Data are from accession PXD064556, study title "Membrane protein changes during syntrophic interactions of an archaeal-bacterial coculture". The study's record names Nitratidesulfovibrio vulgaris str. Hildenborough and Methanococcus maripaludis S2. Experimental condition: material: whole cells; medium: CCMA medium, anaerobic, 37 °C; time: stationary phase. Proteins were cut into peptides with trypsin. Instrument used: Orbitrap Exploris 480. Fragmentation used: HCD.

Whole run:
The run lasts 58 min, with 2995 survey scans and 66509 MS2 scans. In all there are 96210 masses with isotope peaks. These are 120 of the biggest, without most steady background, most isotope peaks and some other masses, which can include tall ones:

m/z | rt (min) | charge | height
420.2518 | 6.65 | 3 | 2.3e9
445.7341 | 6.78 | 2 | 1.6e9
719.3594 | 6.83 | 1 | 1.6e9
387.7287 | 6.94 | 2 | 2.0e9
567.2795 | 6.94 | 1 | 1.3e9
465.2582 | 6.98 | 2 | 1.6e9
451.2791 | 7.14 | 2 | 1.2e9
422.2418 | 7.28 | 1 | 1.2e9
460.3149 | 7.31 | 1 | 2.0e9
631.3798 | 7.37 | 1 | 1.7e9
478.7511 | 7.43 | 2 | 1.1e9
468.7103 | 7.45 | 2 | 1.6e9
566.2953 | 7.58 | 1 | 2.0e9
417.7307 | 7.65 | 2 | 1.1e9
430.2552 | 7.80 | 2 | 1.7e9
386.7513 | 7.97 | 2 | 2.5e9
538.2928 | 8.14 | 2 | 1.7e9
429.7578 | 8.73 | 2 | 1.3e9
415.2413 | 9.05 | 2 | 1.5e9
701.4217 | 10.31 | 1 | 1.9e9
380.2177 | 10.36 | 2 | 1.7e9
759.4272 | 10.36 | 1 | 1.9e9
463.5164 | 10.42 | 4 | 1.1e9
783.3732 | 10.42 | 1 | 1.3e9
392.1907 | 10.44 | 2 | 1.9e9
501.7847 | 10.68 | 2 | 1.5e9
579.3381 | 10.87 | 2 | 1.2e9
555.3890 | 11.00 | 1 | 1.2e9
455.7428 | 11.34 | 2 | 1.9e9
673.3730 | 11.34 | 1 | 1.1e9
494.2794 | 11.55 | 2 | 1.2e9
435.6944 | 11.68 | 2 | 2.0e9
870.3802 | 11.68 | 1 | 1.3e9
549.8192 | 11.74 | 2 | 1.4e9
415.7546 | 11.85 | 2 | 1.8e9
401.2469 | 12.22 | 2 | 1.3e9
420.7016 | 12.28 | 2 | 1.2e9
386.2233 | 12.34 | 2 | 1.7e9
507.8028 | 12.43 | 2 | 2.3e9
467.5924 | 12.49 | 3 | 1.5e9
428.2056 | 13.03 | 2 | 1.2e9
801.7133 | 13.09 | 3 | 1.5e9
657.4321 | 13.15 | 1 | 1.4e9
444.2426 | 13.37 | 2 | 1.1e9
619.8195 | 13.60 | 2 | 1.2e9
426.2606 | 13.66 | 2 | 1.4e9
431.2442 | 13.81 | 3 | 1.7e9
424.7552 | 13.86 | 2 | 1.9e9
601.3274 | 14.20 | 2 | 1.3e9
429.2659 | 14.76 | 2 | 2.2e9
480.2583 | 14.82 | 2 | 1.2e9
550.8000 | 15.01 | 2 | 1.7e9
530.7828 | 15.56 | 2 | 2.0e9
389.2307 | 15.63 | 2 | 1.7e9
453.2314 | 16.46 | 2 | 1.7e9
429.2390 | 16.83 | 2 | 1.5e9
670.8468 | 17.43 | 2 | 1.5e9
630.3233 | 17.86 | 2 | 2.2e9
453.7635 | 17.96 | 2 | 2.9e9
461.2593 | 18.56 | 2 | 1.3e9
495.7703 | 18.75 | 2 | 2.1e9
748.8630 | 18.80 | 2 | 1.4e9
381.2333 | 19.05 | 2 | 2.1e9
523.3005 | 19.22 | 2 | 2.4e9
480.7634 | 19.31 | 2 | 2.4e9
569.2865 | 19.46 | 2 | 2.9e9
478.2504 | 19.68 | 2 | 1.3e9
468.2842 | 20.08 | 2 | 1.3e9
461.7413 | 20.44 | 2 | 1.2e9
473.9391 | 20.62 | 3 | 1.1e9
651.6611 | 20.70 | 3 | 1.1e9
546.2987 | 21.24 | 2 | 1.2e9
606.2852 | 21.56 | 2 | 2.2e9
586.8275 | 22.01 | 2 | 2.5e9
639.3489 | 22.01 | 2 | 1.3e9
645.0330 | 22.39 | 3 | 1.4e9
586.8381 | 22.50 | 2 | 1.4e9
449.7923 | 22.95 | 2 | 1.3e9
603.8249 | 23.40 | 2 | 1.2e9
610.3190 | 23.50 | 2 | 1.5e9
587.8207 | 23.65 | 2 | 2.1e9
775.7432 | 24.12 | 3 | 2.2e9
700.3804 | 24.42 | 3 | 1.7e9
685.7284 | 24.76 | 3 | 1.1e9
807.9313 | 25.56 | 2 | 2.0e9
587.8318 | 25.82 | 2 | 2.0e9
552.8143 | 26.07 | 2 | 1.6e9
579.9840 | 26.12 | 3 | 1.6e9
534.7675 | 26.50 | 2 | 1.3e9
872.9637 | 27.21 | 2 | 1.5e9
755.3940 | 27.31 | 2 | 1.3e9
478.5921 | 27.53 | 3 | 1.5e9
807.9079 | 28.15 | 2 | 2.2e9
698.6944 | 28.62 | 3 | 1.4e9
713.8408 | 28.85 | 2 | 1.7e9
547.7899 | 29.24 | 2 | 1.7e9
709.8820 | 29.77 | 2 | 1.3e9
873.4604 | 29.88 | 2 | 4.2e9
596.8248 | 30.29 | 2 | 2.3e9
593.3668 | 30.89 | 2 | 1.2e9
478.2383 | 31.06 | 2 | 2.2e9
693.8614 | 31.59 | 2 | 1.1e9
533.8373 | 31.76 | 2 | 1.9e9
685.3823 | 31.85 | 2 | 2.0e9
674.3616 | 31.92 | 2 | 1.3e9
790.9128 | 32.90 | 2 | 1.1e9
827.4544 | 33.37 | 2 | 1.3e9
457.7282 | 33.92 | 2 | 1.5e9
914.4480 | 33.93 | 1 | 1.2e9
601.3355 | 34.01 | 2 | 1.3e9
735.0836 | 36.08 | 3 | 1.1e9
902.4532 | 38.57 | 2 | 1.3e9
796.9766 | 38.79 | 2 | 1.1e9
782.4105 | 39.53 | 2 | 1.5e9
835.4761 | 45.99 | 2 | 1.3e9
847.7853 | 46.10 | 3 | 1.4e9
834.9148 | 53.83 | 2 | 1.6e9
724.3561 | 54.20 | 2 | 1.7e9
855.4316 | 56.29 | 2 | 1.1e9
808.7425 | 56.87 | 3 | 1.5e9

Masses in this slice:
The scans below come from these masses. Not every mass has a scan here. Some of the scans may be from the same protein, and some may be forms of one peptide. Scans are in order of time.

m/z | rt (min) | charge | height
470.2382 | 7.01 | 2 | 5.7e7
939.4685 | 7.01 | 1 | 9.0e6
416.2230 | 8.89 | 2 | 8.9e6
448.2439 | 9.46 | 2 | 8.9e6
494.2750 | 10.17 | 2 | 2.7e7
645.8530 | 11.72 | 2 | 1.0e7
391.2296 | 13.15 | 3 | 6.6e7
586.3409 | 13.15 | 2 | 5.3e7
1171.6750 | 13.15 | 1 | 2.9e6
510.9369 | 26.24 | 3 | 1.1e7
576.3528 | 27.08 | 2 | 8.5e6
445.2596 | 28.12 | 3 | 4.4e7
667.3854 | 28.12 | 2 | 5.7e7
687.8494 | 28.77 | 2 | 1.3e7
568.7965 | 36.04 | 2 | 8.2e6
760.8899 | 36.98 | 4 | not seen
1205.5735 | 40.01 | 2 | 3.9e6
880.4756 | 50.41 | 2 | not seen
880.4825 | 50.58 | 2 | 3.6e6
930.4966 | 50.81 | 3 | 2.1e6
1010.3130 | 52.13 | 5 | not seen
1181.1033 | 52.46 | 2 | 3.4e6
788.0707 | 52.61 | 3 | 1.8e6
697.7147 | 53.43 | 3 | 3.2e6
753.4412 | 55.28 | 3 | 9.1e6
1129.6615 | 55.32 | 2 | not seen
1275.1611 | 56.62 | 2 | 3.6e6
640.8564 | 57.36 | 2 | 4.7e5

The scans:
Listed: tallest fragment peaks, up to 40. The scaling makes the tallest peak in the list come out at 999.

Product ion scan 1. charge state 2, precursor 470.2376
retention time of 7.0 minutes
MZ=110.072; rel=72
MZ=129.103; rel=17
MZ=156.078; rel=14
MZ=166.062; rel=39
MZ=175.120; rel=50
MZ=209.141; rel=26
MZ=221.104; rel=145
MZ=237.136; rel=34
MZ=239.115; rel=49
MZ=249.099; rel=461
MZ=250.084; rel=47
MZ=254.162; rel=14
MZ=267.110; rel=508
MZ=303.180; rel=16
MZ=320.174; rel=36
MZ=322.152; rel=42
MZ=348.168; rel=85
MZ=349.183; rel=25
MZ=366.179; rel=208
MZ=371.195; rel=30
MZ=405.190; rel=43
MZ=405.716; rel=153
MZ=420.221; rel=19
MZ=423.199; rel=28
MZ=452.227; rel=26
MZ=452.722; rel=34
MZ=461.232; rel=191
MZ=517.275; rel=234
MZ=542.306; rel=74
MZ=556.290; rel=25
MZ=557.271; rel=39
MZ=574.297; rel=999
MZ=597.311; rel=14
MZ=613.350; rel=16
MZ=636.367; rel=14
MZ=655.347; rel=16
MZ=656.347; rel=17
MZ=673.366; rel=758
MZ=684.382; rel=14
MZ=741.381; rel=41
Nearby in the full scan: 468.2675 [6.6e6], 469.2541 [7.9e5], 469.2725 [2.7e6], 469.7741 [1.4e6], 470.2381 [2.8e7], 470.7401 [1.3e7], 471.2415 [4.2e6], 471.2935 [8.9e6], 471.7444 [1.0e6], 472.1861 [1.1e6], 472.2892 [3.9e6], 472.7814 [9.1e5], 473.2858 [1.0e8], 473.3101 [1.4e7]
Identified fragments:
175.120,y1 +R
349.183,y3 +SS
420.221,y4 +A
517.275,y5 +P
574.297,y6 +G
673.366,y7 +V
405.716,y8++ +H
267.110,b2 +EH
366.179,b3 +V
423.199,b4 +G
556.290,y6-H2O
557.271,y6-NH3
249.099,b2-H2O
348.168,b3-H2O
405.190,b4-H2O
239.115,a2
461.232,p-H2O++
209.141,HV-CO internal
237.136,HV internal
110.072,immonium H
Sequences that fit: {"EHVGPASSR": "very high"}
Source protein: Translation initiation factor 5A (eif5a, Q6LYN8, Methanococcus maripaludis)

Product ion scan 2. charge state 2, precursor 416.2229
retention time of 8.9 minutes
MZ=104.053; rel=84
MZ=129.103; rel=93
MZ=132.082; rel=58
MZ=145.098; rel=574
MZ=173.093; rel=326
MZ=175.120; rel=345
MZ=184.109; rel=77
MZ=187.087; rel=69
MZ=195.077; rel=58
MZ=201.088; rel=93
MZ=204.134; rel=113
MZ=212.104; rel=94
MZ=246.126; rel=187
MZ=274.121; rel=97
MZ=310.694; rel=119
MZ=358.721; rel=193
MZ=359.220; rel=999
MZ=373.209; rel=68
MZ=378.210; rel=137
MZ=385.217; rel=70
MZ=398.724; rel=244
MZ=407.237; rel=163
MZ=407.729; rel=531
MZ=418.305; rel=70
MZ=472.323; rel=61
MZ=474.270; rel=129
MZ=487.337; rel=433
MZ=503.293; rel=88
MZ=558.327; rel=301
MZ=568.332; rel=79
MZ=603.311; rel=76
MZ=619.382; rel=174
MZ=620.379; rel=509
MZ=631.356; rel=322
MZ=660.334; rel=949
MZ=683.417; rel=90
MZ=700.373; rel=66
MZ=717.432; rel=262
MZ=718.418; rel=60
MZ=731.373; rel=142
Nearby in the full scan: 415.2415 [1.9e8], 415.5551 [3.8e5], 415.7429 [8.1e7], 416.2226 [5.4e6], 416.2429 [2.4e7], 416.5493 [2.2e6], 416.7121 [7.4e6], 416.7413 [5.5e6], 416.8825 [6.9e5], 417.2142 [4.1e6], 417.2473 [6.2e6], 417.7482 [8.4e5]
Identified fragments:
175.120,y1 +R
503.293,y5
631.356,y7 +GA
201.088,b2 +AE
173.093,a2
Sequences that fit: {"AEGAGLASR": "high"}
Source protein: Methyltransferase domain-containing protein (DVU_1549, Q72BT5, Nitratidesulfovibrio vulgaris)

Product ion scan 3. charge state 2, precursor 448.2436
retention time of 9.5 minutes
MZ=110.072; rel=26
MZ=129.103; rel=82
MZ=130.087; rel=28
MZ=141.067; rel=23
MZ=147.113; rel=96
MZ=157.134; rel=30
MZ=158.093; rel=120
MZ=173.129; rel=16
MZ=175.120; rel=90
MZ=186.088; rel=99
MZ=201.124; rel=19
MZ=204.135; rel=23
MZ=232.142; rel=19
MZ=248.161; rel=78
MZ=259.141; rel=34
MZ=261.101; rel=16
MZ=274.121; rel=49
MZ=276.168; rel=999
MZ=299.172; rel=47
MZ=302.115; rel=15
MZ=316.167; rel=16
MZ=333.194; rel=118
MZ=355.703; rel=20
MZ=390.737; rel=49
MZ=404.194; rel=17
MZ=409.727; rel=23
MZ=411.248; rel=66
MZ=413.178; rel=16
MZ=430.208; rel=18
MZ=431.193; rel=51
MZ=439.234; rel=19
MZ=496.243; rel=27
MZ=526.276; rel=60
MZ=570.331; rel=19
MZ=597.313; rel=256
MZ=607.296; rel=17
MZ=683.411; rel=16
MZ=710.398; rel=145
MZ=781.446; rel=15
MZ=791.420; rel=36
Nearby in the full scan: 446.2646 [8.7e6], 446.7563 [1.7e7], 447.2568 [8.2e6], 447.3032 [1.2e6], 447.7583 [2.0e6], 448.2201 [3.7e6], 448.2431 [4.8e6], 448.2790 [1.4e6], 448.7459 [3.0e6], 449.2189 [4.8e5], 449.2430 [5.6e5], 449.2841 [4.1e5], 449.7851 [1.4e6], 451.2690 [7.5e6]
Identified fragments:
175.120,y1 +R
411.248,y3 +VH
526.276,y4 +D
597.313,y5 +A
710.398,y6 +I
355.703,y6++
186.088,b2 +NA
299.172,b3 +I
158.093,a2
439.234,p-H2O++
110.072,immonium H
Sequences that fit: {"NAIADVHR": "very high"}
Source protein: DUF356 domain-containing protein (MMP1473, Q6LX79, Methanococcus maripaludis)

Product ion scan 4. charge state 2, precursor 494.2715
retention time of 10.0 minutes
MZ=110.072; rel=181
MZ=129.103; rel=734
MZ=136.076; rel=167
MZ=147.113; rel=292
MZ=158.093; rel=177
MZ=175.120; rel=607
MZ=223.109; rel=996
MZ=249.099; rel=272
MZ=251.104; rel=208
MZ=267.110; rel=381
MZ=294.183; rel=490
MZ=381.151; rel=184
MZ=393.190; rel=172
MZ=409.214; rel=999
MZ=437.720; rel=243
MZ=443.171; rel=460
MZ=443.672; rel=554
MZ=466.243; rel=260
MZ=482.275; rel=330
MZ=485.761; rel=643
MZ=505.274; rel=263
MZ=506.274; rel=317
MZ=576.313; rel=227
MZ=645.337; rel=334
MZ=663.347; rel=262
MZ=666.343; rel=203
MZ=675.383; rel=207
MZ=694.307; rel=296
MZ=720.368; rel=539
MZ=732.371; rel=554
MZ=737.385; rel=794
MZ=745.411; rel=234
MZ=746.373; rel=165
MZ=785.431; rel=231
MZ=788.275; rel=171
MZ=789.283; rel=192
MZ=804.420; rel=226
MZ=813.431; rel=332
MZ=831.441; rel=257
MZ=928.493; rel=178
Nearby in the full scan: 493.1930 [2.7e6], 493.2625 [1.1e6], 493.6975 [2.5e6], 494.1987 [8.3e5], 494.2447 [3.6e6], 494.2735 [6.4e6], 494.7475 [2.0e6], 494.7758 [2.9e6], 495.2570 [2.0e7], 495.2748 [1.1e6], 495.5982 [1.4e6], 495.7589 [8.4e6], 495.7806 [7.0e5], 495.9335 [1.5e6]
Identified fragments:
175.120,y1 +R
505.274,y5
576.313,y6 +A
663.347,y7 +S
720.368,y8 +G
409.214,y9++ +P
437.720,y10++ +G
158.093,y1-NH3
645.337,y7-H2O
Sequences that fit: {"LGPGSAASTAR": "very high"}
Source protein: Methyltransferase domain-containing protein (DVU_1549, Q72BT5, Nitratidesulfovibrio vulgaris)
Apparently also in the isolation window: RVPEYPAR, 2+, precursor 494.27. Ions: b4 482.275, y4 506.274, y6 732.371, b7 813.431, y7 831.441

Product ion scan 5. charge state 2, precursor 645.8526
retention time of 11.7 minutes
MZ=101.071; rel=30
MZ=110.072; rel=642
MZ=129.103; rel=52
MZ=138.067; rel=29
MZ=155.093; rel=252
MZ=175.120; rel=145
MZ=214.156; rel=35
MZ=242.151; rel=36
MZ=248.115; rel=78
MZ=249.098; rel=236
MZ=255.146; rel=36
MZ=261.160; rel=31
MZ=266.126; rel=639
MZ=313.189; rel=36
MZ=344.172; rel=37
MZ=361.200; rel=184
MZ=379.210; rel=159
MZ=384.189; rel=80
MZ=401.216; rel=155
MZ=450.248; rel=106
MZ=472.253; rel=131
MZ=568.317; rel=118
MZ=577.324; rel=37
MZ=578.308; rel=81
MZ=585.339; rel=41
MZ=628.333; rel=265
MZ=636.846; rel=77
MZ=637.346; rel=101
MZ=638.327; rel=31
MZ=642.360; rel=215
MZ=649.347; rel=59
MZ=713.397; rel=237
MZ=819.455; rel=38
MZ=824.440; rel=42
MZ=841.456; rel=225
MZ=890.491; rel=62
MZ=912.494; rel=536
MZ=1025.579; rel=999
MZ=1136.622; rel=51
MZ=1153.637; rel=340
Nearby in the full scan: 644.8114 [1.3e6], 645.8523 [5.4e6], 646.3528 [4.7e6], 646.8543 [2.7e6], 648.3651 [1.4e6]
Identified fragments:
175.120,y1 +R
401.216,y3 +PE
472.253,y4 +A
585.339,y5 +L
642.360,y6 +G
713.397,y7 +A
841.456,y8 +Q
912.494,y9 +A
1025.579,y10 +L
1153.637,y11 +Q
577.324,y11++
266.126,b2 +HQ
379.210,b3 +L
450.248,b4 +A
578.308,b5 +Q
649.347,b6 +A
819.455,b8 +GL
890.491,b9 +A
384.189,y3-NH3
568.317,y5-NH3
248.115,b2-H2O
249.098,b2-NH3
361.200,b3-H2O
636.846,p-H2O++
637.346,p-NH3++
214.156,QL-CO internal
242.151,QL internal
313.189,QLA internal
101.071,immonium Q
110.072,immonium H
Sequences that fit: {"HQLAQAGLAPER": "very high"}
Source protein: Multicopper polyphenol oxidase (DVU_0365, Q72F50, Nitratidesulfovibrio vulgaris)

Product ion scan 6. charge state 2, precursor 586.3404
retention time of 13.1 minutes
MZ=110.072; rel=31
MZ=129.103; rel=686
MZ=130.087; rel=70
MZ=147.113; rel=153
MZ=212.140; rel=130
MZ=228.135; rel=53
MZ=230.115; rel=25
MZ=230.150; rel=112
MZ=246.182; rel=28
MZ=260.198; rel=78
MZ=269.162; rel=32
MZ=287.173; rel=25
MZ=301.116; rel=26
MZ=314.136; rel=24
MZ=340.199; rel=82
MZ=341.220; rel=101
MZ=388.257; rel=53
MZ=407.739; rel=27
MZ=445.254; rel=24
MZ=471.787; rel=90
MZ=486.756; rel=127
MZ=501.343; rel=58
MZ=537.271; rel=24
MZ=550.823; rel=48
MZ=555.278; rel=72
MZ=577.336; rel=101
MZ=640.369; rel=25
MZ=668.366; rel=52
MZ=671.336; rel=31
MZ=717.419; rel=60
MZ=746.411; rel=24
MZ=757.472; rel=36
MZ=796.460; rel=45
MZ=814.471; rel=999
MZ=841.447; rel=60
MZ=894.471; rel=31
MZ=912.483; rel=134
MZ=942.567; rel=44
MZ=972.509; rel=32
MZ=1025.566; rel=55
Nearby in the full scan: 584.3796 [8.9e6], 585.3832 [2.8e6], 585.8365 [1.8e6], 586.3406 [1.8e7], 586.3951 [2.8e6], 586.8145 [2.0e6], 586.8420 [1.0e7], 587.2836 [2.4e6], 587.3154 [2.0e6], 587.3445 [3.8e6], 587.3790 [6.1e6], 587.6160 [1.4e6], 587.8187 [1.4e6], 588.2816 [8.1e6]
Identified fragments:
147.113,y1 +K
260.198,y2 +L
388.257,y4 +GA
501.343,y5 +L
717.419,y7 +SE
814.471,y8 +P
407.739,y8++
942.567,y9 +K
471.787,y9++
550.823,y11++ +GT
230.115,b3 +AGT
671.336,b7
841.447,b9 +LG
912.483,b10 +A
1025.566,b11 +L
129.103,y1-H2O
130.087,y1-NH3
796.460,y8-H2O
340.199,b4-H2O
894.471,b10-H2O
577.336,p-H2O++
212.140,TK-H2O internal
230.150,TK internal
269.162,GTK-H2O internal
287.173,GTK internal
314.136,PSE internal
555.278,PSELGA internal
Sequences that fit: {"AGTKPSELGALK": "very high"}
Source protein: Translation initiation factor 5A (eif5a, Q6LYN8, Methanococcus maripaludis)

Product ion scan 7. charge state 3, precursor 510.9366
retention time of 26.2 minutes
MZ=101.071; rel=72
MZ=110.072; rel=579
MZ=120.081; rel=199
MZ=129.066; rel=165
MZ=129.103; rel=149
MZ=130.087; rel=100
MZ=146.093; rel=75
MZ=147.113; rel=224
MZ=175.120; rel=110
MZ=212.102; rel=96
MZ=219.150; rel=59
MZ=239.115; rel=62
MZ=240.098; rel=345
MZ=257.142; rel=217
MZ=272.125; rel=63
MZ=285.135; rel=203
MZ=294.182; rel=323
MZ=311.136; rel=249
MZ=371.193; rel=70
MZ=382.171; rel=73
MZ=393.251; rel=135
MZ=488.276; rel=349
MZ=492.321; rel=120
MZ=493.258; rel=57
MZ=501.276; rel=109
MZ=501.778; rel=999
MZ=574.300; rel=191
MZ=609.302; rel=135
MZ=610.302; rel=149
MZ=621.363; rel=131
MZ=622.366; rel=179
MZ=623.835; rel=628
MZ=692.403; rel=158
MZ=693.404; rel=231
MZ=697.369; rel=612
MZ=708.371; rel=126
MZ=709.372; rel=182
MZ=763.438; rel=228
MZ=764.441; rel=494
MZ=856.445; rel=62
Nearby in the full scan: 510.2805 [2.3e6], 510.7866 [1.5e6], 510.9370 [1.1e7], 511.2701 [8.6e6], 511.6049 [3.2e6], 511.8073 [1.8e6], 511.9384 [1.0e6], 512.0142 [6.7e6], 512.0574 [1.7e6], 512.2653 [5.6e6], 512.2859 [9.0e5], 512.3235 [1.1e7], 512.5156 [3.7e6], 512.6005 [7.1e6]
Identified fragments:
175.120,y1 +R
488.276,y8++
574.300,y10++ +GD
623.835,y11++ +V
697.369,y12++ +F
285.135,b2 +HF
257.142,a2
272.125,VGD internal
110.072,immonium H
120.081,immonium F
Sequences that fit: {"HFVGDGMETLLRR": "high"}
Source protein: phosphoglycolate phosphatase (DVU_0130, Q72FT3, Nitratidesulfovibrio vulgaris)

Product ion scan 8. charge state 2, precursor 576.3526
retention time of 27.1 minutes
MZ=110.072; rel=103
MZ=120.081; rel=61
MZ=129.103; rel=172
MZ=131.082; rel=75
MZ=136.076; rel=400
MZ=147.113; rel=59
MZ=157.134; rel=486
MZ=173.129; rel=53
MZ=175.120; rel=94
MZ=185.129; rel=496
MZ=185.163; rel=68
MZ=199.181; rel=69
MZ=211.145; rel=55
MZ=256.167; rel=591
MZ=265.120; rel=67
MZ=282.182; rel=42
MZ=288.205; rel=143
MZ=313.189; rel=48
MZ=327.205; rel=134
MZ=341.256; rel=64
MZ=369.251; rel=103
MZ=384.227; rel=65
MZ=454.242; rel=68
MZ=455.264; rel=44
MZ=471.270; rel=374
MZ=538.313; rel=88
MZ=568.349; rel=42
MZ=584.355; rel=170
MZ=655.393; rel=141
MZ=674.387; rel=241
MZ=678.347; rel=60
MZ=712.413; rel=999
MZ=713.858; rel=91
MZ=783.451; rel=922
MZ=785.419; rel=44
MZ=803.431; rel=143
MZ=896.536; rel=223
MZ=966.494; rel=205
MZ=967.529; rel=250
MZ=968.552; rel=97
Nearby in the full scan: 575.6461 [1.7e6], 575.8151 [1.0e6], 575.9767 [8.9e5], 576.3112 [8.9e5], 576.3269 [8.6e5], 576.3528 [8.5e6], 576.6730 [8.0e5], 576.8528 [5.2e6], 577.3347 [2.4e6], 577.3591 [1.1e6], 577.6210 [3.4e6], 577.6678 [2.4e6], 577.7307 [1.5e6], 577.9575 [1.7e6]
Identified fragments:
175.120,y1 +R
471.270,y5
584.355,y6 +L
655.393,y7 +A
712.413,y8 +G
783.451,y9 +A
896.536,y10 +L
185.129,b2 +AL
256.167,b3 +A
369.251,b4 +L
568.349,b7 +AGA
454.242,y5-NH3
157.134,a2
341.256,a4
211.145,LP internal
282.182,ALP internal
313.189,ALAG internal
Sequences that fit: {"ALALAGALPAGAR": "very high"}
Source protein: Methyltransferase domain-containing protein (DVU_1549, Q72BT5, Nitratidesulfovibrio vulgaris)

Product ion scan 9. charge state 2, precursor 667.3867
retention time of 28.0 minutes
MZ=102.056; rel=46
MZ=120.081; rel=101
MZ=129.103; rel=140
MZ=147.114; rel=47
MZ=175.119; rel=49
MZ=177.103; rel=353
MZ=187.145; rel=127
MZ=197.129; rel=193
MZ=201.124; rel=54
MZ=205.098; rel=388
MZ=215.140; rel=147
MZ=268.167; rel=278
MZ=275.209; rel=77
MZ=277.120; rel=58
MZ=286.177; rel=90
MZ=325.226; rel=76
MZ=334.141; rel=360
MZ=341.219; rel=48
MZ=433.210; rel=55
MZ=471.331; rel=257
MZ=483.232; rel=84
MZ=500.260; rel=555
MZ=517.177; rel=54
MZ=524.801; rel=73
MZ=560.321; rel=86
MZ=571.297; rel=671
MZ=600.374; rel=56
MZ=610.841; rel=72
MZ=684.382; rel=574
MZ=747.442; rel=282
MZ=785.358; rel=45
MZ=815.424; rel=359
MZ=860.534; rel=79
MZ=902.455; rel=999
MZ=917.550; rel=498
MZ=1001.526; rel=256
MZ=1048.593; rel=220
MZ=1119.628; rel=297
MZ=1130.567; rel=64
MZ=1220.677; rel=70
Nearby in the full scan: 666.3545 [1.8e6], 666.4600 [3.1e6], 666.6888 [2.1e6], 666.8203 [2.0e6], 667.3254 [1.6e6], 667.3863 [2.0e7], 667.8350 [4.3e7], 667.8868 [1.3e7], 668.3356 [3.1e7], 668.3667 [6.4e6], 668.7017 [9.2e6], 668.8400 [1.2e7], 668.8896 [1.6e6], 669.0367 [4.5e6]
Identified fragments:
147.114,y1 +K
275.209,y2 +K
471.331,y4 +PV
600.374,y5 +E
747.442,y6 +F
860.534,y7 +I
917.550,y8 +G
1048.593,y9 +M
524.801,y9++
1119.628,y10 +A
560.321,y10++
1220.677,y11 +T
610.841,y11++
215.140,b2 +LT
286.177,b3 +A
129.103,y1-H2O
197.129,b2-H2O
268.167,b3-H2O
187.145,a2
325.226,PVK internal
102.056,immonium E
120.081,immonium F
Sequences that fit: {"LTAMGIFEPVKK": "very high"}
Source protein: Translation initiation factor 5A (eif5a, Q6LYN8, Methanococcus maripaludis)
Apparently also in the isolation window: GFEVSMIAPNNR, 2+, precursor 667.83. Ions: y1 175.119, b2 205.098, b3 334.141, b4 433.210, y4 500.260, y5 571.297, y6 684.382, y7 815.424, y8 902.455, y9 1001.526, y10 1130.567

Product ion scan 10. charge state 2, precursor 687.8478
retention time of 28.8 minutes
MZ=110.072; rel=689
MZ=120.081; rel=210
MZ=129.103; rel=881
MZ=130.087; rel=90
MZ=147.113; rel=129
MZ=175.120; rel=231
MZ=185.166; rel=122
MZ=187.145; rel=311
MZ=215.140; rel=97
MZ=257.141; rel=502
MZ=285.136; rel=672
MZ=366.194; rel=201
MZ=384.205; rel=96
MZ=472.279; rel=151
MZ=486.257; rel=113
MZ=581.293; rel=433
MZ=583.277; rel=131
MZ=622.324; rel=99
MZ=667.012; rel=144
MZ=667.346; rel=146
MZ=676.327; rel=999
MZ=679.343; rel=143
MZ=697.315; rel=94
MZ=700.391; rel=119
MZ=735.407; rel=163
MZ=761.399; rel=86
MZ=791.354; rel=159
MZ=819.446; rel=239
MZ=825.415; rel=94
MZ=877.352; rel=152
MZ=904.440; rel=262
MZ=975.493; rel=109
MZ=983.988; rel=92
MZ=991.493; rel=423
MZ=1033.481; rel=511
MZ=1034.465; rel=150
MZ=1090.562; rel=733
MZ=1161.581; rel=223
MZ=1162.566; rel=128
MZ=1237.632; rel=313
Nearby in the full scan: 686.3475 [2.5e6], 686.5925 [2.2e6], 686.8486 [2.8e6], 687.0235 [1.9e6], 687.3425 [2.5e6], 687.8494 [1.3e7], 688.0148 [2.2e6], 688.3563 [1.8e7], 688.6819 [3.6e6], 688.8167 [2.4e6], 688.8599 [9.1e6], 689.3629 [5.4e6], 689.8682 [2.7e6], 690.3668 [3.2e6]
Identified fragments:
175.120,y1 +R
819.446,y7
991.493,y9 +GD
1090.562,y10 +V
1237.632,y11 +F
285.136,b2 +HF
384.205,b3 +V
366.194,b3-H2O
257.141,a2
187.145,TL-CO internal
215.140,TL internal
110.072,immonium H
120.081,immonium F
Sequences that fit: {"HFVGDGMETLLR": "high"}
Source protein: phosphoglycolate phosphatase (DVU_0130, Q72FT3, Nitratidesulfovibrio vulgaris)
Apparently also in the isolation window: MFRFDKEQM(ox)VIEFAGAK, 3+, precursor 688.35. Ions: y1 147.113, y6 622.324, b5 697.315, y7 735.407, b6 825.415

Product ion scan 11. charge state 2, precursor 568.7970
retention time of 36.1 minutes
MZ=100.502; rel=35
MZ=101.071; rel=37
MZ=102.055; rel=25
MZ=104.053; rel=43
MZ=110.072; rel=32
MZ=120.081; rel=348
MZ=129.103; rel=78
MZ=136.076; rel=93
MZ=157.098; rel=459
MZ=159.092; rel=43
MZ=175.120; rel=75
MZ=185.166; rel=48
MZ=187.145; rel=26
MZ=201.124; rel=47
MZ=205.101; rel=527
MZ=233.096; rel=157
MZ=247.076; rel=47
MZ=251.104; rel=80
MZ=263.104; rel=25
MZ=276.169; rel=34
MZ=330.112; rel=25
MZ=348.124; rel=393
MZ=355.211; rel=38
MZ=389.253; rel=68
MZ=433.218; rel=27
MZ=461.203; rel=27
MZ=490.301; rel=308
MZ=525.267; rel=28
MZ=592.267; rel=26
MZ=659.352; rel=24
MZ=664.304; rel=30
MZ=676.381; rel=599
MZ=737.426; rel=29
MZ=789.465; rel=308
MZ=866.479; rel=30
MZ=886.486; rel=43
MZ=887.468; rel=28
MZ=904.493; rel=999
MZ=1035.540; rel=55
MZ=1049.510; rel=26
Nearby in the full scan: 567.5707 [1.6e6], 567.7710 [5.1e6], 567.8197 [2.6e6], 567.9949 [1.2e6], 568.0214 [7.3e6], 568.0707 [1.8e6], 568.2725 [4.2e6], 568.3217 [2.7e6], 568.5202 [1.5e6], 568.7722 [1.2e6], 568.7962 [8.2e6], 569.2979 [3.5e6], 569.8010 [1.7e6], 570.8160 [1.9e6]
Identified fragments:
175.120,y1 +R
276.169,y2 +T
389.253,y3 +L
490.301,y4 +T
676.381,y5 +W
789.465,y6 +L
904.493,y7 +D
1035.540,y8 +M
233.096,b2 +TM
348.124,b3 +D
659.352,y5-NH3
886.486,y7-H2O
887.468,y7-NH3
330.112,b3-H2O
205.101,a2
247.076,MD internal
104.053,immonium M
159.092,immonium W
Sequences that fit: {"TMDLWTLTR": "very high"}
Source protein: Multicopper polyphenol oxidase (DVU_0365, Q72F50, Nitratidesulfovibrio vulgaris)

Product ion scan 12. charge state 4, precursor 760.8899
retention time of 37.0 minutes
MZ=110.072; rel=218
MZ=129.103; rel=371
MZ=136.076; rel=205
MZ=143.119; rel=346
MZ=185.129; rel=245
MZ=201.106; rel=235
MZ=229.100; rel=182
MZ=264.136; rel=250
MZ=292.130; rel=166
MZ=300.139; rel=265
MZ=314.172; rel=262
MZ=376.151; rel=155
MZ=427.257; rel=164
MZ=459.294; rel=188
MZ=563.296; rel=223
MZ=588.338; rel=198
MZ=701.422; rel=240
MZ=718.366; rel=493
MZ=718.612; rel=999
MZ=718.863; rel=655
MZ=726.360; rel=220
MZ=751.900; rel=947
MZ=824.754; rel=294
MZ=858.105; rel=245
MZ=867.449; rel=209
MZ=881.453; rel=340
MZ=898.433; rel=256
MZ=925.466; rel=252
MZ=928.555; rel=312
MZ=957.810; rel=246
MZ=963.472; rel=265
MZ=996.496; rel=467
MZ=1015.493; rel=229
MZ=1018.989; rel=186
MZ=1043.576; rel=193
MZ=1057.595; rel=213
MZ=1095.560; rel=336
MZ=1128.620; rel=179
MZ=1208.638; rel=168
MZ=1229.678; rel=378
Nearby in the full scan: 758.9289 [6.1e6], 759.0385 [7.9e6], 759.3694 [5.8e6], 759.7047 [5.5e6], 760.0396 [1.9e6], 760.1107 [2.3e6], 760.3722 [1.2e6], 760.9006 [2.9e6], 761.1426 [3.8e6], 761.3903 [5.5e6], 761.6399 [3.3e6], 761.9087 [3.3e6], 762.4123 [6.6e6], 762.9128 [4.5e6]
Identified fragments:
563.296,y5
726.360,y6 +Y
898.433,y15++
1015.493,y17++ +PH
824.754,y21+++
881.453,y23+++ +AV
718.366,y25++++ +PM
143.119,a2
110.072,immonium H
136.076,immonium Y
718.612,y25++++ iso1
718.863,y25++++ iso2
Sequences that fit: {"GIPMAVLSNKPHPFTVEMVEHYFGPSR": "low"}
Source protein: phosphoglycolate phosphatase (DVU_0130, Q72FT3, Nitratidesulfovibrio vulgaris), if the peptide is right

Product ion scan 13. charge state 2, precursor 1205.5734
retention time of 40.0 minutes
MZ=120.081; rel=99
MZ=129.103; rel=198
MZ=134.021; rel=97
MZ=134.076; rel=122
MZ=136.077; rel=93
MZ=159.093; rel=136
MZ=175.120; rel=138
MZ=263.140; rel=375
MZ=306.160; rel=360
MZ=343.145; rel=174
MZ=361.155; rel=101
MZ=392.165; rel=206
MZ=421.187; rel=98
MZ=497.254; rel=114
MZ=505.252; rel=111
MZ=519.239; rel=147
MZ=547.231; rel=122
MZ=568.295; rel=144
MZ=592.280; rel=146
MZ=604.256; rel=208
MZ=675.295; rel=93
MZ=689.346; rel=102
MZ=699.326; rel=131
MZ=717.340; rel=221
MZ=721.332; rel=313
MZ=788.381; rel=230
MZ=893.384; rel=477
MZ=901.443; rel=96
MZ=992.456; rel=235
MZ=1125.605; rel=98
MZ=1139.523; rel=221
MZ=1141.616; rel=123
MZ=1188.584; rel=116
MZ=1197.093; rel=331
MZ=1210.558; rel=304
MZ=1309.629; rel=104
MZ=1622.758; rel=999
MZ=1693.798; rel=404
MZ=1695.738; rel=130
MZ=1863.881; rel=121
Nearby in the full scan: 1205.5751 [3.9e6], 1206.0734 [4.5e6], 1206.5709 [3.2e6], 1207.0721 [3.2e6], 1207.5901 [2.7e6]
Identified fragments:
175.120,y1 +R
306.160,y2 +M
421.187,y3 +D
721.332,y6 +SNV
893.384,y8 +GD
992.456,y9 +V
1139.523,y10 +F
1210.558,y11 +A
1309.629,y12 +V
1622.758,y15 +PSE
1693.798,y16 +A
1863.881,y18 +GI
361.155,b4
547.231,b5 +W
604.256,b6 +G
717.340,b7 +I
788.381,b8 +A
343.145,b4-H2O
699.326,b7-H2O
519.239,a5
689.346,a7
120.081,immonium F
159.093,immonium W
Sequences that fit: {"MASAWGIAPSEVAFVGDSNVDMR": "very high"}
Source protein: phosphoglycolate phosphatase (DVU_0130, Q72FT3, Nitratidesulfovibrio vulgaris)

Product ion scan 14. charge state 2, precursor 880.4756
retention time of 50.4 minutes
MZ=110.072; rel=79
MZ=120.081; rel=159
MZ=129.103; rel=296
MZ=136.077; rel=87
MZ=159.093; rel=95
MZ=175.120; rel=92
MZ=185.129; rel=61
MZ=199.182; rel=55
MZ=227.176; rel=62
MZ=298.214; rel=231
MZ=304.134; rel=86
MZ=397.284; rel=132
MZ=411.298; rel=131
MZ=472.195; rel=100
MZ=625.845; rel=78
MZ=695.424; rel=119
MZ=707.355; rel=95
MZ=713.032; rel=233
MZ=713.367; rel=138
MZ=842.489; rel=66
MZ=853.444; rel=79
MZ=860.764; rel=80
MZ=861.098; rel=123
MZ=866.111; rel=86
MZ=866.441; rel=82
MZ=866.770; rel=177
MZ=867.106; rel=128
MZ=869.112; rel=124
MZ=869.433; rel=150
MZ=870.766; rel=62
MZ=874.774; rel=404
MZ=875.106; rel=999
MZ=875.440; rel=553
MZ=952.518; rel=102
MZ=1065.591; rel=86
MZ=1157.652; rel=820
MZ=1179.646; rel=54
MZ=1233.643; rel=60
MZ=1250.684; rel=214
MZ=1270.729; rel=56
Identified fragments:
175.120,y1 +R
695.424,y7
842.489,y8 +F
1157.652,y11 +PFA
1270.729,y12 +I
304.134,b3 +AMT
120.081,immonium F
159.093,immonium W
Sequences that fit: {"AMTWIPFAFPGVPAVR": "high"}
Source protein: Multicopper polyphenol oxidase (DVU_0365, Q72F50, Nitratidesulfovibrio vulgaris)

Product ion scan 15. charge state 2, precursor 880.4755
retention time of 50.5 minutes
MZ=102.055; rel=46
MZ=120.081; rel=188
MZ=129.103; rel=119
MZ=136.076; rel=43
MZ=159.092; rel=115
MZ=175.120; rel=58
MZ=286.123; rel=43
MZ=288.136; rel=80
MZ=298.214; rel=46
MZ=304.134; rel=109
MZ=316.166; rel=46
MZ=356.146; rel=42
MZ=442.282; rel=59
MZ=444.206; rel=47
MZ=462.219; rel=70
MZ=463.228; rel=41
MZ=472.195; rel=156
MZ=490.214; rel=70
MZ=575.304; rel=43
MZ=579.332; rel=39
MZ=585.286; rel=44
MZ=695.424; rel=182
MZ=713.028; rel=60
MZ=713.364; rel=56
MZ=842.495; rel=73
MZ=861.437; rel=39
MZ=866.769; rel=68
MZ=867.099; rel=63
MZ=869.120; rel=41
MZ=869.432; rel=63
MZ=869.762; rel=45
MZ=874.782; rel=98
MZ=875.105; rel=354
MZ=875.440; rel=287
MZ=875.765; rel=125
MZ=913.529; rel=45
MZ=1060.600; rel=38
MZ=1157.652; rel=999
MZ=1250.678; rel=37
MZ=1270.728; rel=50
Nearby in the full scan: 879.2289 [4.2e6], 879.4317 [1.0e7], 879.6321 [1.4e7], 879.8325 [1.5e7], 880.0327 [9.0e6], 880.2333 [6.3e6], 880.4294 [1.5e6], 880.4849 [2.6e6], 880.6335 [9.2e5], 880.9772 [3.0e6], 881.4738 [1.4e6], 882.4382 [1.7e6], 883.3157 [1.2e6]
Same precursor as scan 14 and at about the same time. The peaks in common include scan 14's b3, y1, y7, y8, y11 and y12.
Identified fragments:
175.120,y1 +R
442.282,y4 +PAV
695.424,y7 +PGV
842.495,y8 +F
913.529,y9 +A
1060.600,y10 +F
1157.652,y11 +P
579.332,y11++
1270.728,y12 +I
304.134,b3 +AMT
490.214,b4 +W
286.123,b3-H2O
585.286,b5-H2O
462.219,a4
288.136,TW internal
316.166,PFA internal
120.081,immonium F
159.092,immonium W
Sequences that fit: {"AMTWIPFAFPGVPAVR": "very high"}
Source protein: Multicopper polyphenol oxidase (DVU_0365, Q72F50, Nitratidesulfovibrio vulgaris)

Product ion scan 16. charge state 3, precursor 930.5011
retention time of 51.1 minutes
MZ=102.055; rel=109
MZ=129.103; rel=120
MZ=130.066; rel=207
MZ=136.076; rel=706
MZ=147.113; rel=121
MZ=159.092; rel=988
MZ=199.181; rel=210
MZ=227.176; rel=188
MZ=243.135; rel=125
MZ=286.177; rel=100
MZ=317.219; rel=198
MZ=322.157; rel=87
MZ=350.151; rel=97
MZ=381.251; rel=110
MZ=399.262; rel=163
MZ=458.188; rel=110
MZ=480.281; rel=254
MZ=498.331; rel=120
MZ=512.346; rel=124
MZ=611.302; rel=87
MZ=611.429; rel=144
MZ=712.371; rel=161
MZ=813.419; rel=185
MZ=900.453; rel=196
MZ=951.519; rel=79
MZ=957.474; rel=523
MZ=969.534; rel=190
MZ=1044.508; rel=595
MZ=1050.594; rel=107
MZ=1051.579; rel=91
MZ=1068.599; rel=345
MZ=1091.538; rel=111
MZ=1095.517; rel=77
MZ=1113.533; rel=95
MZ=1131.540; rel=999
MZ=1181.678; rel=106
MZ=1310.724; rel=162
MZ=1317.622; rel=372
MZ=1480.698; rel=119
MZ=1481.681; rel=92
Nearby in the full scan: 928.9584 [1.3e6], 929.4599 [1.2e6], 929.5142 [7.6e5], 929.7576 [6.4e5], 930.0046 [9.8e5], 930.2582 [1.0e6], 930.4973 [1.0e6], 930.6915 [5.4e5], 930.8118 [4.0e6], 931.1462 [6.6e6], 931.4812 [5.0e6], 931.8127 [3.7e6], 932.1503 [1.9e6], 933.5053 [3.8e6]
Identified fragments: none
Sequences that fit: no confident match
Part of the spectrum fits: ILTALVNDEVLEYWSSGSTTMYGLK, 3+, precursor 930.81. Ions: y1 147.113, b2 227.176, y3 317.219, b4 399.262, y4 480.281, b5 512.346, y6 712.371, y7 813.419, y8 900.453, y9 957.474, y10 1044.508, b10 1068.599, y11 1131.540, b11 1181.678, b12 1310.724, y12 1317.622

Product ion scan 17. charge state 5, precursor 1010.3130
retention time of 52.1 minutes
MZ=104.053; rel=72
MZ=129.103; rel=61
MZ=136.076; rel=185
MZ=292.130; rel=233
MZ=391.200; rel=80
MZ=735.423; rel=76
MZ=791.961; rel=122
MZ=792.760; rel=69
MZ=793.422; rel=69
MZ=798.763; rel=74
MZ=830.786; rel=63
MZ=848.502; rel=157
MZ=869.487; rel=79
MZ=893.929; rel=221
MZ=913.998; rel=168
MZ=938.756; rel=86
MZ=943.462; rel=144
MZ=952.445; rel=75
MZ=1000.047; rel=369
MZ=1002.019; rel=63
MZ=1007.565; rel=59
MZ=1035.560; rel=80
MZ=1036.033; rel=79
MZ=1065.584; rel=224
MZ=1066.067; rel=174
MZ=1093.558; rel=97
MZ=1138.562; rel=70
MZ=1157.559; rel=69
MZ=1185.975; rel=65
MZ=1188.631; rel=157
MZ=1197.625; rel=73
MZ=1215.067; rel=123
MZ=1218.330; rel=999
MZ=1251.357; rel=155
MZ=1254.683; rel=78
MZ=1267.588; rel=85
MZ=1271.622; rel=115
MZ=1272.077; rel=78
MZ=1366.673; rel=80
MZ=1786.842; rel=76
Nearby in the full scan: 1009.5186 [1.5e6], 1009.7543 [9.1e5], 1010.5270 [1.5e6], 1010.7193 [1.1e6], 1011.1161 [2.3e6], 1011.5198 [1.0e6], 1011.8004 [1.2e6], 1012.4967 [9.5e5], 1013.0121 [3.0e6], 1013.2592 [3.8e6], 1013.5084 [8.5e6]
Identified fragments: none
Sequences that fit: unknown

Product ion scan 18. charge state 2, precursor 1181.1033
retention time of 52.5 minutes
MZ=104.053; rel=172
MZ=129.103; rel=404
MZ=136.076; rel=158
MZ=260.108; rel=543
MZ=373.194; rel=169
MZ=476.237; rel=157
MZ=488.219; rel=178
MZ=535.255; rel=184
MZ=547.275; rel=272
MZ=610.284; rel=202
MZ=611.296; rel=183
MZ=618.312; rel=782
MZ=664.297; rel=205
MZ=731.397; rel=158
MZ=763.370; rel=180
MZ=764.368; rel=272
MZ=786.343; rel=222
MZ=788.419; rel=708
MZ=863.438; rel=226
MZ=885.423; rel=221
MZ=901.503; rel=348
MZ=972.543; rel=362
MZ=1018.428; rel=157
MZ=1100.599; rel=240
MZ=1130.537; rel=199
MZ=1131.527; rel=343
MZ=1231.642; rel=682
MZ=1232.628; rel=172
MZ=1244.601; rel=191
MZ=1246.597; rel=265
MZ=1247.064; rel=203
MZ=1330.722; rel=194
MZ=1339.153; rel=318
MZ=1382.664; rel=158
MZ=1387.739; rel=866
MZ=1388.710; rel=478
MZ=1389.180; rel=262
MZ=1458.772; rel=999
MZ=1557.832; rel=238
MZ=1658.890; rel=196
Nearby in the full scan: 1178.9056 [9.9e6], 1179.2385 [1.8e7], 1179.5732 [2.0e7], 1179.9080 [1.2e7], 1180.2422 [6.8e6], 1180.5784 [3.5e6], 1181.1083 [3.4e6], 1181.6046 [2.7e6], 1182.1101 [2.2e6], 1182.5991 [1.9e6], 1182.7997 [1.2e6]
Identified fragments:
476.237,y4
547.275,y5 +A
618.312,y6 +A
731.397,y7 +I
788.419,y8 +G
901.503,y9 +L
972.543,y10 +A
1100.599,y11 +Q
1231.642,y12 +M
1330.722,y13 +V
1387.739,y14 +G
1458.772,y15 +A
1557.832,y16 +V
1658.890,y17 +T
260.108,b2 +MQ
373.194,b3 +L
488.219,b4 +D
129.103,y1-H2O
786.343,b8-H2O
885.423,b9-H2O
104.053,immonium M
Sequences that fit: {"MQLDGGTTVAGVMQALGIAADDVK": "very high"}
Source protein: ThiamineS protein (DVU_1180, Q72CV3, Nitratidesulfovibrio vulgaris)

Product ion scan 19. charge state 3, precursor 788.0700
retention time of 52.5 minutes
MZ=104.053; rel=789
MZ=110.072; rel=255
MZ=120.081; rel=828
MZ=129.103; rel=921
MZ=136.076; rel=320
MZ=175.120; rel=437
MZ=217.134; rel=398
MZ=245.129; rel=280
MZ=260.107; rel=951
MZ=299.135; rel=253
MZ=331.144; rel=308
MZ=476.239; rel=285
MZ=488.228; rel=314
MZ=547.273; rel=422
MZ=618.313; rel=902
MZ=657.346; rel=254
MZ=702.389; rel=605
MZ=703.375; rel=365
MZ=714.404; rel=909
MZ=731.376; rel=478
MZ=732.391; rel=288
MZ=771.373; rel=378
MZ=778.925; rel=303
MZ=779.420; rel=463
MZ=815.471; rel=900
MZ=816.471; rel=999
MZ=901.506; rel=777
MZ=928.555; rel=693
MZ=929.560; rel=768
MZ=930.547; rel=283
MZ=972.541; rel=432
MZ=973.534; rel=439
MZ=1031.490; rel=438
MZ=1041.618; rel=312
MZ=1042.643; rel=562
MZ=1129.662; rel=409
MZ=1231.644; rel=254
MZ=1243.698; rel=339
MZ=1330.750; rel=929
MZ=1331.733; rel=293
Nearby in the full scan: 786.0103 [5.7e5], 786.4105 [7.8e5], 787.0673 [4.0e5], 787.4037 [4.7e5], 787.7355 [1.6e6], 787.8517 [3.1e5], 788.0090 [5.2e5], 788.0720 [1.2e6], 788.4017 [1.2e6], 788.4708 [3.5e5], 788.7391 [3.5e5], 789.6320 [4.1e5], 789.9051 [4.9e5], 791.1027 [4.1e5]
Identified fragments:
476.239,y4
547.273,y5 +A
618.313,y6 +A
901.506,y9 +LGI
972.541,y10 +A
1231.644,y12 +MQ
779.420,y16++
260.107,b2 +MQ
1031.490,b11
129.103,y1-H2O
657.346,y13-NH3++
331.144,MQA internal
104.053,immonium M
Sequences that fit: {"MQLDGGTTVAGVMQALGIAADDVK via the M+1 peak": "high"}
Source protein: ThiamineS protein (DVU_1180, Q72CV3, Nitratidesulfovibrio vulgaris)

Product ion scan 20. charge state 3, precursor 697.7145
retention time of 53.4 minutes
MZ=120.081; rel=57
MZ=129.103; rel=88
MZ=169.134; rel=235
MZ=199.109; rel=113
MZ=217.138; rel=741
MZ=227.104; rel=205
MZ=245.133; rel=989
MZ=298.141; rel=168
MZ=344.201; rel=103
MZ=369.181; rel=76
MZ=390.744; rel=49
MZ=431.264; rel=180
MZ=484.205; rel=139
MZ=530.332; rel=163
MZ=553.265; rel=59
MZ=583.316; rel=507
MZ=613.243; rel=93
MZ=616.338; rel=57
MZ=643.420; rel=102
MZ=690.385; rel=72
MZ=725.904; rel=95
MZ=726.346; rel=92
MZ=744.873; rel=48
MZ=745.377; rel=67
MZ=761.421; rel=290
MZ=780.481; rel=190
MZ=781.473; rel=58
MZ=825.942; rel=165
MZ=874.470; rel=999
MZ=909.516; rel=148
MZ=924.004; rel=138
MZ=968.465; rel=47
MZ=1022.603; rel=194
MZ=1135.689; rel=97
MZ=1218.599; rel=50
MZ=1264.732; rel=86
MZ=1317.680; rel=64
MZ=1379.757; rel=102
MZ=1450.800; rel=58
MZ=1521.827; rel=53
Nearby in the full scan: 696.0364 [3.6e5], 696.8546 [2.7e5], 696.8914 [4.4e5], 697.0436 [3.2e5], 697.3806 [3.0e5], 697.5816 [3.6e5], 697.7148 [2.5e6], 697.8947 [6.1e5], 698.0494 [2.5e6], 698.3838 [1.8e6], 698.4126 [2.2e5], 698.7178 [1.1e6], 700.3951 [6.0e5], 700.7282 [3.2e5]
Identified fragments:
431.264,y4
530.332,y5 +V
643.420,y6 +I
780.481,y7 +H
390.744,y7++
909.516,y8 +E
1022.603,y9 +L
1135.689,y10 +I
1264.732,y11 +E
1379.757,y12 +D
690.385,y12++
1450.800,y13 +A
725.904,y13++
1521.827,y14 +A
761.421,y14++
825.942,y15++ +E
874.470,y16++ +P
583.316,y16+++
924.004,y17++ +V
616.338,y17+++
245.133,b2 +IM
344.201,b3 +V
129.103,y1-H2O
217.138,a2
199.109,PE-CO internal
227.104,PE internal
298.141,PEA internal
369.181,PEAA internal
484.205,PEAAD internal
Sequences that fit: {"IMVPEAADEILEHIVGNIK": "very high"}
Source protein: DUF356 domain-containing protein (MMP1473, Q6LX79, Methanococcus maripaludis)

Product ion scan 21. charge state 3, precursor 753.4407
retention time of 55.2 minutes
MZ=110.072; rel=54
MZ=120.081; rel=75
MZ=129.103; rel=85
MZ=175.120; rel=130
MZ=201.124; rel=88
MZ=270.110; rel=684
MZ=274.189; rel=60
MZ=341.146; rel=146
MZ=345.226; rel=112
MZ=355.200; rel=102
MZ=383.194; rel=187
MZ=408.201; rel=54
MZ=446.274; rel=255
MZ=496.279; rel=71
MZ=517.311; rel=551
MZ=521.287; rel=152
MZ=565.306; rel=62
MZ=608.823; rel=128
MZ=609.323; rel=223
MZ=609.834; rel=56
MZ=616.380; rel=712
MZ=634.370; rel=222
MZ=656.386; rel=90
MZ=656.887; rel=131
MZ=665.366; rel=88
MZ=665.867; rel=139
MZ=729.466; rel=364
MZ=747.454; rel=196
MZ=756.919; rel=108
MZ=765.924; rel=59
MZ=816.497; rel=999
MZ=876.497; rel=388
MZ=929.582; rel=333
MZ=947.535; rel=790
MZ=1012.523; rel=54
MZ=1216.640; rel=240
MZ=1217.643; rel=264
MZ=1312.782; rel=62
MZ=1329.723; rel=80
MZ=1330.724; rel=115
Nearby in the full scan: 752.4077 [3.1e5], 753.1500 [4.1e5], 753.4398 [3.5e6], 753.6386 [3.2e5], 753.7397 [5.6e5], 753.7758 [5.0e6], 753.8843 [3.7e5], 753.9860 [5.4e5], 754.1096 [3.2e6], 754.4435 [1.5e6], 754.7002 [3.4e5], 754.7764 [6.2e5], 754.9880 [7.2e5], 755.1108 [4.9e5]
Identified fragments:
175.120,y1 +R
274.189,y2 +V
345.226,y3 +A
446.274,y4 +T
517.311,y5 +A
616.380,y6 +V
729.466,y7 +L
816.497,y8 +S
929.582,y9 +L
656.386,y13++
408.201,b5
521.287,b6 +L
634.370,b7 +L
747.454,b8 +L
876.497,b9 +E
947.535,b10 +A
1216.640,b13 +PGD
608.823,b13++
1329.723,b14 +L
665.366,b14++
201.124,LS internal
270.110,PGD internal
341.146,APGD internal
383.194,PGDL internal
496.279,PGDLL internal
110.072,immonium H
656.887,y13++ iso1
665.867,b14++ iso1
1217.643,b13 iso1
1330.724,b14 iso1
Sequences that fit: {"AAGAHLLLEAPGDLLSLVATAVR": "very high"}
Source protein: phosphoglycolate phosphatase (DVU_0130, Q72FT3, Nitratidesulfovibrio vulgaris)

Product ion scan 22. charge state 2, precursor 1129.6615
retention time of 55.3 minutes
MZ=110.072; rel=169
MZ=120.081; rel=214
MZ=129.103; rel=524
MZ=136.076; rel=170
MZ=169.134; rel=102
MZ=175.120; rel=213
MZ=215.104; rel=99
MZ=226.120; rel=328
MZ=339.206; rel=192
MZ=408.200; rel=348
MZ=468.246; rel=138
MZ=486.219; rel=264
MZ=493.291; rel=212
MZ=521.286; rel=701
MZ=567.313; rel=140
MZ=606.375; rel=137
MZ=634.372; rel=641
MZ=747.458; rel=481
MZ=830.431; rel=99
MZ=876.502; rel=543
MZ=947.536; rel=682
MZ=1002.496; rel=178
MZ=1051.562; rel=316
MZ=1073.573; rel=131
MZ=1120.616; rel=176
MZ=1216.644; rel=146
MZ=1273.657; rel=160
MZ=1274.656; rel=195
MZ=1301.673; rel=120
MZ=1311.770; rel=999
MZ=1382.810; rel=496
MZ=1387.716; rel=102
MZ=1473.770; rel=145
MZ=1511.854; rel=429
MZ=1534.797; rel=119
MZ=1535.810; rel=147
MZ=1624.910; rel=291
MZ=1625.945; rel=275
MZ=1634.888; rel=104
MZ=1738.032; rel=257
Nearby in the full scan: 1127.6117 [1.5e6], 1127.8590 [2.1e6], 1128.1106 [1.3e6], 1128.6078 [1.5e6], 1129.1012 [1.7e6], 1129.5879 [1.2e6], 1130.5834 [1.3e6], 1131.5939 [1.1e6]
The same neutral mass as scan 21, at another charge and at about the same time. Shared peaks include scan 21's b5, b6, b7, b8, b9, b10, b13 and y1.
Identified fragments:
175.120,y1 +R
1311.770,y13
1382.810,y14 +A
1511.854,y15 +E
1738.032,y17 +LL
408.200,b5
521.286,b6 +L
634.372,b7 +L
747.458,b8 +L
876.502,b9 +E
947.536,b10 +A
1216.644,b13 +PGD
493.291,a6
606.375,a7
226.120,APG internal
110.072,immonium H
Sequences that fit: {"AAGAHLLLEAPGDLLSLVATAVR": "high"}
Source protein: phosphoglycolate phosphatase (DVU_0130, Q72FT3, Nitratidesulfovibrio vulgaris)

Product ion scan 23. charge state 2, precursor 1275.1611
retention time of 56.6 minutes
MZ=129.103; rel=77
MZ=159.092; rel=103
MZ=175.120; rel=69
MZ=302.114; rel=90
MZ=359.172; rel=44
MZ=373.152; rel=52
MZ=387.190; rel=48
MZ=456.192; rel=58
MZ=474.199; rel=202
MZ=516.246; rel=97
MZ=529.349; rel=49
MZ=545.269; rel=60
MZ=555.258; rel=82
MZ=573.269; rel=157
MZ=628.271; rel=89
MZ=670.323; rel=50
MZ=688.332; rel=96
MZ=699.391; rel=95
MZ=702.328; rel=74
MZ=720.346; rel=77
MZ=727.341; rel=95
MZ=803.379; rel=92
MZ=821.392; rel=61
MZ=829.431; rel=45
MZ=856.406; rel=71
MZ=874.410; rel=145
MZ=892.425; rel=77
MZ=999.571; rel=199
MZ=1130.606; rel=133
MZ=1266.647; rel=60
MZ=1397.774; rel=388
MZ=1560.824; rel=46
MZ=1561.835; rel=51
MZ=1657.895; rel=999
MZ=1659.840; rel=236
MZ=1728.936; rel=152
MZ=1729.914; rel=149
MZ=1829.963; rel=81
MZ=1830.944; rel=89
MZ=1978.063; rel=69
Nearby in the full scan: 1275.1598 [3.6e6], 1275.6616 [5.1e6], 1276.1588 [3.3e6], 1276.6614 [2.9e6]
Identified fragments:
175.120,y1 +R
529.349,y5
999.571,y9
1130.606,y10 +M
1397.774,y13 +PGI
699.391,y13++
1560.824,y14 +Y
1657.895,y15 +P
1728.936,y16 +A
1829.963,y17 +T
359.172,b3 +TAW
474.199,b4 +D
573.269,b5 +V
720.346,b6 +F
821.392,b7 +T
892.425,b8 +A
456.192,b4-H2O
555.258,b5-H2O
702.328,b6-H2O
803.379,b7-H2O
874.410,b8-H2O
1266.647,p-NH3++
302.114,WD internal
373.152,AWD internal
159.092,immonium W
1561.835,y14 iso1
Sequences that fit: {"TAWDVFTAPYPGIMPMLEALGIR": "very high"}
Source protein: phosphoglycolate phosphatase (DVU_0130, Q72FT3, Nitratidesulfovibrio vulgaris)

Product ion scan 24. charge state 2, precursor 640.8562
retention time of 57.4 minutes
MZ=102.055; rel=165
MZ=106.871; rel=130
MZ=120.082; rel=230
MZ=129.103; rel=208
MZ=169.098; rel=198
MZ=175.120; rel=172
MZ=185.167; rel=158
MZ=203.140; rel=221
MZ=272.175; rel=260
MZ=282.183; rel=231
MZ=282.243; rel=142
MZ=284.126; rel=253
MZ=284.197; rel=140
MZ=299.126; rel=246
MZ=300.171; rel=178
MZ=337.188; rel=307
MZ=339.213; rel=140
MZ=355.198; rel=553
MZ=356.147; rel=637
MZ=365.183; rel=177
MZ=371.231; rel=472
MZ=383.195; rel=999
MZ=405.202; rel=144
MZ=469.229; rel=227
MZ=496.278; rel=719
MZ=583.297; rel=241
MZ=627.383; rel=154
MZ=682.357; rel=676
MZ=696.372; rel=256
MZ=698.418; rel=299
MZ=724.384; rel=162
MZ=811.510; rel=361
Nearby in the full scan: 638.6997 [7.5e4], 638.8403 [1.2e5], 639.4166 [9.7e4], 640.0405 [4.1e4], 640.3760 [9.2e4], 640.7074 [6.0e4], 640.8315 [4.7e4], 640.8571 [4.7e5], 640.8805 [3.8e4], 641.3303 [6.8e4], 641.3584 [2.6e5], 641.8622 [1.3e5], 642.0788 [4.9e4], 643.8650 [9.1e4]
Identified fragments:
203.140,y2 +LA
371.231,y4 +PA
383.195,b4
496.278,b5 +I
682.357,b6 +W
365.183,b4-H2O
355.198,a4
282.183,PAL internal
284.126,DPA internal
Sequences that fit: {"(pyro)-QASIIWIDPALA": "moderate"}
Source protein: Multicopper polyphenol oxidase (DVU_0365, Q72F50, Nitratidesulfovibrio vulgaris), if the peptide is right

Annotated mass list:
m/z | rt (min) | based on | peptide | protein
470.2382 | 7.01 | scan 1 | EHVGPASSR | eif5a
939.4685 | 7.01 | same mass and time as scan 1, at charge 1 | EHVGPASSR | eif5a
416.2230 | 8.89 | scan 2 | AEGAGLASR | Methyltransferase domain-containing protein (Q72BT5)
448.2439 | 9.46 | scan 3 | NAIADVHR | DUF356 domain-containing protein (Q6LX79)
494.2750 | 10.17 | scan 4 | LGPGSAASTAR | Methyltransferase domain-containing protein (Q72BT5)
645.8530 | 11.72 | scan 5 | HQLAQAGLAPER | Multicopper polyphenol oxidase (Q72F50)
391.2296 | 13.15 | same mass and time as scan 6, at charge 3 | AGTKPSELGALK | eif5a
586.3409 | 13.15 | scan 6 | AGTKPSELGALK | eif5a
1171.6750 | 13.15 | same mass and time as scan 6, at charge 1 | AGTKPSELGALK | eif5a
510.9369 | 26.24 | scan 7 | HFVGDGMETLLRR | phosphoglycolate phosphatase (Q72FT3)
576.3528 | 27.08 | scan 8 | ALALAGALPAGAR | Methyltransferase domain-containing protein (Q72BT5)
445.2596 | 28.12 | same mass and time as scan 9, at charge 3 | LTAMGIFEPVKK | eif5a
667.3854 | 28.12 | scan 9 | LTAMGIFEPVKK | eif5a
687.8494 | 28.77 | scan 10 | HFVGDGMETLLR | phosphoglycolate phosphatase (Q72FT3)
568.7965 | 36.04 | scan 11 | TMDLWTLTR | Multicopper polyphenol oxidase (Q72F50)
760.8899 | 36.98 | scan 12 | GIPMAVLSNKPHPFTVEMVEHYFGPSR (uncertain) | phosphoglycolate phosphatase (Q72FT3), if the peptide is right
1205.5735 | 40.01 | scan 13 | MASAWGIAPSEVAFVGDSNVDMR | phosphoglycolate phosphatase (Q72FT3)
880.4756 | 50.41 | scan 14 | AMTWIPFAFPGVPAVR | Multicopper polyphenol oxidase (Q72F50)
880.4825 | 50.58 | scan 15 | AMTWIPFAFPGVPAVR | Multicopper polyphenol oxidase (Q72F50)
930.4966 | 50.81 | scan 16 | unknown | -
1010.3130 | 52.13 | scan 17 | unknown | -
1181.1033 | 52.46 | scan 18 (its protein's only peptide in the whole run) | MQLDGGTTVAGVMQALGIAADDVK | ThiamineS protein (Q72CV3) (rests on one peptide)
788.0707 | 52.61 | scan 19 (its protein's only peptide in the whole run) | MQLDGGTTVAGVMQALGIAADDVK via the M+1 peak | ThiamineS protein (Q72CV3) (rests on one peptide)
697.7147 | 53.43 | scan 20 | IMVPEAADEILEHIVGNIK | DUF356 domain-containing protein (Q6LX79)
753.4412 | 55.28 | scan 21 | AAGAHLLLEAPGDLLSLVATAVR | phosphoglycolate phosphatase (Q72FT3)
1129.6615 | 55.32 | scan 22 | AAGAHLLLEAPGDLLSLVATAVR | phosphoglycolate phosphatase (Q72FT3)
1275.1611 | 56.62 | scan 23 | TAWDVFTAPYPGIMPMLEALGIR | phosphoglycolate phosphatase (Q72FT3)
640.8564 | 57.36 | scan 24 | (pyro)-QASIIWIDPALA (uncertain) | Multicopper polyphenol oxidase (Q72F50), if the peptide is right

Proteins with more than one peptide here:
- Scans 1, 6 and 9: 3 peptides of Translation initiation factor 5A (eif5a, Q6LYN8, Methanococcus maripaludis). These scans cover residues 2-13 and 45-65 of its 131 residues.
- Scans 2, 4 and 8: 3 peptides of Methyltransferase domain-containing protein (DVU_1549, Q72BT5, Nitratidesulfovibrio vulgaris). These scans cover residues 14-37 and 77-85 of its 250 residues.
- Scans 3 and 20: 2 peptides of DUF356 domain-containing protein (MMP1473, Q6LX79, Methanococcus maripaludis). These scans cover residues 16-23 and 35-53 of its 126 residues.
- Scans 5, 11, 14 and 15: 3 peptides of Multicopper polyphenol oxidase (DVU_0365, Q72F50, Nitratidesulfovibrio vulgaris). These scans cover residues 2-17 and 193-213 of its 251 residues. Scan 24 may belong here too.
- Scans 7, 10, 13, 21, 22 and 23: 5 peptides of phosphoglycolate phosphatase (DVU_0130, Q72FT3, Nitratidesulfovibrio vulgaris). These scans cover residues 44-56, 80-102, 152-174 and 198-220 of its 220 residues. Scan 12 may belong here too.